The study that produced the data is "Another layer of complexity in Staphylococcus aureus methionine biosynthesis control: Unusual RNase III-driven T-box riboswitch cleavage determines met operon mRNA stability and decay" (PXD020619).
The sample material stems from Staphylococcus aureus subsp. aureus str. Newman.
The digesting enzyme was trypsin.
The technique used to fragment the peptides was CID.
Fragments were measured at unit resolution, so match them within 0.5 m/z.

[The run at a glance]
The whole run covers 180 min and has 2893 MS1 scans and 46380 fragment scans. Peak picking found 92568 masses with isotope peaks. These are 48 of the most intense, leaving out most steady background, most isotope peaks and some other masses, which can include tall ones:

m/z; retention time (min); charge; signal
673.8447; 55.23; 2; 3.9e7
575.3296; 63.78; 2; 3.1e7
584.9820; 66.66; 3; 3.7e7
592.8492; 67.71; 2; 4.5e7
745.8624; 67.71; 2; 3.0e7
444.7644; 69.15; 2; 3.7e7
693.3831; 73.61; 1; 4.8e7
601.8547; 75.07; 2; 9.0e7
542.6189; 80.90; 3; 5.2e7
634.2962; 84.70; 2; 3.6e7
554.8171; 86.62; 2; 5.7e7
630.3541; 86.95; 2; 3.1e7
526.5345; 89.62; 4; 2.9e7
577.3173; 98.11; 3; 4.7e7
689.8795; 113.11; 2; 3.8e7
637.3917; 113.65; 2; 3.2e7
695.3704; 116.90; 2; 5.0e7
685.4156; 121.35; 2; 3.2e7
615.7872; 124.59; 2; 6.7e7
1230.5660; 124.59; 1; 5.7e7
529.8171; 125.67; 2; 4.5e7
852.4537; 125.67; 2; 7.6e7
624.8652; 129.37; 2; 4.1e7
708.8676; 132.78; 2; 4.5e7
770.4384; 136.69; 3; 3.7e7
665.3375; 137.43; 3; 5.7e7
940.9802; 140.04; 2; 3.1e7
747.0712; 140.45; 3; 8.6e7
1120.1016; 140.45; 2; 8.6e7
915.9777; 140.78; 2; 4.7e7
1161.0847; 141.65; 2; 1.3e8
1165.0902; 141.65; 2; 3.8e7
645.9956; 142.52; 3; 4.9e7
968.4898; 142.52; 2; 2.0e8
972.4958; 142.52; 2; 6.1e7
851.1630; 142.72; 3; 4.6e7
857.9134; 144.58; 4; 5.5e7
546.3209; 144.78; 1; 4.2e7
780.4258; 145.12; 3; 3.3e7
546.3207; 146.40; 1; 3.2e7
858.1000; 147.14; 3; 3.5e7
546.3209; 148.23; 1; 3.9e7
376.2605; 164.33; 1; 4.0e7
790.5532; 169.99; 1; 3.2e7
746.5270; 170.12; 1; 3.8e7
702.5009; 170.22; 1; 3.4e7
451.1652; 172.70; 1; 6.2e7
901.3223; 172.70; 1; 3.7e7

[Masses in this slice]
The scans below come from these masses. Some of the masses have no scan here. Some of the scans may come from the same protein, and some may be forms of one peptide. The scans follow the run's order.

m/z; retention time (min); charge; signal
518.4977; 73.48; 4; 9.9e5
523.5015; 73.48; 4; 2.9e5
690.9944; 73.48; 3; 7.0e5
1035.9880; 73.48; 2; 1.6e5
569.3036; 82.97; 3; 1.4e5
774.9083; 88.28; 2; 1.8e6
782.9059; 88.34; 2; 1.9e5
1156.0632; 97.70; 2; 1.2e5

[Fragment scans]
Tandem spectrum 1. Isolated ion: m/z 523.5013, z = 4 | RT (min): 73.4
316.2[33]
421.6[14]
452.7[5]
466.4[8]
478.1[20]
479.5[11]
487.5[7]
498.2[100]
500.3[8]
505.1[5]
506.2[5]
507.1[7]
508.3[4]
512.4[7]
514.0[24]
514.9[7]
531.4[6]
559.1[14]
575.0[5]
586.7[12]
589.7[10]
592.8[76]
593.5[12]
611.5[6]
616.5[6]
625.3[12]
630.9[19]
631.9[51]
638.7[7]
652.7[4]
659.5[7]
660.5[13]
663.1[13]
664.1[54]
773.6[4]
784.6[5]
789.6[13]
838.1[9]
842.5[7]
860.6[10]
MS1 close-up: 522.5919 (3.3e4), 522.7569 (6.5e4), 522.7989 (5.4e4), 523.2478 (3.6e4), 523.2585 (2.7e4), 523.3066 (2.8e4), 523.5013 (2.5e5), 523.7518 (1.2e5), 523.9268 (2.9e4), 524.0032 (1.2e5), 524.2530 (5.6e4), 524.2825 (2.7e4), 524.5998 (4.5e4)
Best candidate: TPDGEFR(+10)DIAHPINSDMR(+10), probability 0.45
Peak annotations: y2 (316.2), b16^3+ (592.8), y15^3+ (593.5), b11^2+ (625.3), y16^3+ (631.9), y17^3+ (664.1), y7 (842.5)

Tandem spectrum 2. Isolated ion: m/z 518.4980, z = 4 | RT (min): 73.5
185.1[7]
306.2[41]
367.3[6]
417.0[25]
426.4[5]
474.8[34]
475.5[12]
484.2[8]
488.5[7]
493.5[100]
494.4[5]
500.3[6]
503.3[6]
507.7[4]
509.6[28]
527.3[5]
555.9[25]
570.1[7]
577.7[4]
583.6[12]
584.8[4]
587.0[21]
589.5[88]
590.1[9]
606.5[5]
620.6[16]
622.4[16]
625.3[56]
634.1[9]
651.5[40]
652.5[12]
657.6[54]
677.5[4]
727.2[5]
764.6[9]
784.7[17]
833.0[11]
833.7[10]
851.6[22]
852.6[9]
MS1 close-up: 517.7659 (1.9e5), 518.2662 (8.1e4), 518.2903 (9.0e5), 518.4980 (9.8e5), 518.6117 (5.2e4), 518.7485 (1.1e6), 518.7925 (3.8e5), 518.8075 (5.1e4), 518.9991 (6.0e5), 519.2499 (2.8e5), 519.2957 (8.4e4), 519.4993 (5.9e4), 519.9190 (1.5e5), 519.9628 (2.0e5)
Best candidate: TPDGEFRDIAHPINSDMR, probability 0.98
Peak annotations: y2 (306.2), y7^2+ (417.0), b5 (500.3), y15^3+ (587.0), b16^3+ (589.5), b11^2+ (620.6), y5 (622.4), y16^3+ (625.3), y17^3+ (657.6)

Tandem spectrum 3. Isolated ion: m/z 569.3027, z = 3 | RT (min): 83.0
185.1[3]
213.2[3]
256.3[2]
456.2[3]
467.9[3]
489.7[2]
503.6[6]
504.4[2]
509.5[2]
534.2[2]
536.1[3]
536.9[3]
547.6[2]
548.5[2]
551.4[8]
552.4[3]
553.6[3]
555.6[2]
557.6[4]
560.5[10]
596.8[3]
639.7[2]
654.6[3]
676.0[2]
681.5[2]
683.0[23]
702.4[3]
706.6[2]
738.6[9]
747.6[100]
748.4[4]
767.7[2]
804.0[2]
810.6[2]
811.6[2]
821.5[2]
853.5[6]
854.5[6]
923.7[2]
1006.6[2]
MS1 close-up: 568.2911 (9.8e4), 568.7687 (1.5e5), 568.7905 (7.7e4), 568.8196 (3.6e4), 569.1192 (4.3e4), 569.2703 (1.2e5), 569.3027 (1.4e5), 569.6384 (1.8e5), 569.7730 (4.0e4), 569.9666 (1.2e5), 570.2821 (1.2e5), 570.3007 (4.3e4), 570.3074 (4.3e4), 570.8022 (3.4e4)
Best candidate: VIEGN(deam)SGLFVAMPSKR, probability 0.85
Peak annotations: a2 (185.1), b2 (213.2), b10^2+ (509.5), y11^2+ (596.8), y12^2+ (654.6), y13^2+ (683.0), b14^2+ (702.4), y14-18^2+ (738.6), y14^2+ (747.6)

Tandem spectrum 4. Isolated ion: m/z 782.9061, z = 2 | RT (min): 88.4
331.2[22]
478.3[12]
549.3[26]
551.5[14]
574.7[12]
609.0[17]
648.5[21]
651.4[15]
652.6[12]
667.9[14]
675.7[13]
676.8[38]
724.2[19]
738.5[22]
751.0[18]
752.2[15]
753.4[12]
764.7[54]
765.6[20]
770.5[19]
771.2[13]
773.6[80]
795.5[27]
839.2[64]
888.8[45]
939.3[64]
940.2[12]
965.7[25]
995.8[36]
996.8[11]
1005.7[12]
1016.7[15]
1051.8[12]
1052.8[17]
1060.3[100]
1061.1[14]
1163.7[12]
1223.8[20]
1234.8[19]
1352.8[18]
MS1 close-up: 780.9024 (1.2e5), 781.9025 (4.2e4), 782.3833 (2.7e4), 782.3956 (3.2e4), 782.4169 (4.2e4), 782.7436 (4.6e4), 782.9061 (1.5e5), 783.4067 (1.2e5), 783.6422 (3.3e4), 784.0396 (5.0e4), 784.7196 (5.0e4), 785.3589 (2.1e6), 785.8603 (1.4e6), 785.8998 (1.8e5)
Best candidate: VIEGNSGLFVAM(ox)PSK, probability 0.99
Peak annotations: y3 (331.2), y4 (478.3), y5 (549.3), y6 (648.5), y13-18^2+ (667.9), y13^2+ (676.8), b8 (770.5), prec-18^2+ (773.6), y7 (795.5), y9 (965.7), b10 (1016.7), y10 (1052.8), y12 (1223.8), b12 (1234.8), y13 (1352.8)

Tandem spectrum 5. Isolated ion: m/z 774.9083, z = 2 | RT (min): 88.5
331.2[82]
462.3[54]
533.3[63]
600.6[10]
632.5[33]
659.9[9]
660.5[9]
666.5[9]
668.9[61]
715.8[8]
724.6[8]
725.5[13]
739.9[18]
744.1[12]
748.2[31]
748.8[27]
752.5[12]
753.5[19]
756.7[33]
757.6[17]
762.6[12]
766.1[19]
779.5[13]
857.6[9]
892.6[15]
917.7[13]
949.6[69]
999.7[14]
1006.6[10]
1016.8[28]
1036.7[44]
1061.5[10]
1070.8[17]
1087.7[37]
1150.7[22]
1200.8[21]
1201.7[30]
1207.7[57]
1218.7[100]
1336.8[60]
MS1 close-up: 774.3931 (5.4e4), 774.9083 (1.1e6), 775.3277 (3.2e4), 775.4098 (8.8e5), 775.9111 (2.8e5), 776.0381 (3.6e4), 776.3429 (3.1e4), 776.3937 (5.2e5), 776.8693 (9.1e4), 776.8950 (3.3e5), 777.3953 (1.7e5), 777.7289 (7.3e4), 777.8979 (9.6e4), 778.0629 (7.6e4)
Compared with scan 4, this peptide measures about 16.00 Da lighter. The peaks in common include scan 4's b10 and y3. Shifted by that mass: that scan's b12 to 1218.7, y4 to 462.3, y5 to 533.3, y6 to 632.5, y7 to 779.5.
Best candidate: VIEGNSGLFVAMPSK, probability 0.99
Peak annotations: y3 (331.2), y4 (462.3), y5 (533.3), y6 (632.5), y13^2+ (668.9), y14^2+ (725.5), b8-18 (752.5), b8-17 (753.5), prec-18^2+ (766.1), y7 (779.5), y8 (892.6), b9 (917.7), y9 (949.6), b10-17 (999.7), b10 (1016.8), y10 (1036.7), b11-17 (1070.8), b11 (1087.7), y11 (1150.7), b12-18 (1200.8), b12-17 (1201.7), y12 (1207.7), b12 (1218.7), y13 (1336.8)

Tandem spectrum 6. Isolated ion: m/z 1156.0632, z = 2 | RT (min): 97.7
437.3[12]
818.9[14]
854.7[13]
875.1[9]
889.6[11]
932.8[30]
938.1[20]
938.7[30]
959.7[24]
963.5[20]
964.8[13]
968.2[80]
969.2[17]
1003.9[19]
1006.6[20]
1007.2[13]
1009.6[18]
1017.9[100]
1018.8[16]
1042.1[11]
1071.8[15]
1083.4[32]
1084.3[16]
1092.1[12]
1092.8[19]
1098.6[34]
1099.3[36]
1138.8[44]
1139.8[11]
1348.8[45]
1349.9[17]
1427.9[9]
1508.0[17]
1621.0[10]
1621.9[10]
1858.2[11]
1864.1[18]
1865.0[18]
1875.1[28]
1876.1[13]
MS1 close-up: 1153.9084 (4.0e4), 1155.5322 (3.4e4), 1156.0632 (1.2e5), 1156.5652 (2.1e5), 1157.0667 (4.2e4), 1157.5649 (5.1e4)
Best candidate: DIAHPINSDMRQEIQDAVMK, probability 0.99
Peak annotations: b4 (437.3), b15^2+ (875.1), y15^2+ (889.6), b16^2+ (932.8), y16^2+ (938.1), b9 (963.5), b17^2+ (968.2), y17^2+ (1006.6), b18^2+ (1017.9), y18^2+ (1042.1), b19^2+ (1083.4), y19^2+ (1098.6), y11 (1348.8), y11 13C (1349.9), b13 (1508.0), b14 (1621.0), b14 13C (1621.9), b16 (1864.1), b16 13C (1865.0), y16 (1875.1), y16 13C (1876.1)

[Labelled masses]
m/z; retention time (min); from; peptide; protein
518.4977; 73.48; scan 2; TPDGEFRDIAHPINSDMR; spoVG
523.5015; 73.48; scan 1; TPDGEFR(+10)DIAHPINSDMR(+10) (only a guess); spoVG, if the peptide is right
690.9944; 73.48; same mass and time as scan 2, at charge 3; TPDGEFRDIAHPINSDMR; spoVG
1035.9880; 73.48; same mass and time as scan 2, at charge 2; TPDGEFRDIAHPINSDMR; spoVG
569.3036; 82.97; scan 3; VIEGN(deam)SGLFVAMPSKR; spoVG
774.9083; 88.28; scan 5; VIEGNSGLFVAMPSK; spoVG
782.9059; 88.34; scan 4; VIEGNSGLFVAM(ox)PSK; spoVG
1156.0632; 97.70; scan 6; DIAHPINSDMRQEIQDAVMK; spoVG

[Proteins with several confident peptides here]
- Scans 2, 3, 4, 5 and 6: 4 peptides of Putative septation protein SpoVG (spoVG, A6QEF1). These scans cover residues 36-78 of its 100 residues. Scan 1 may belong here too.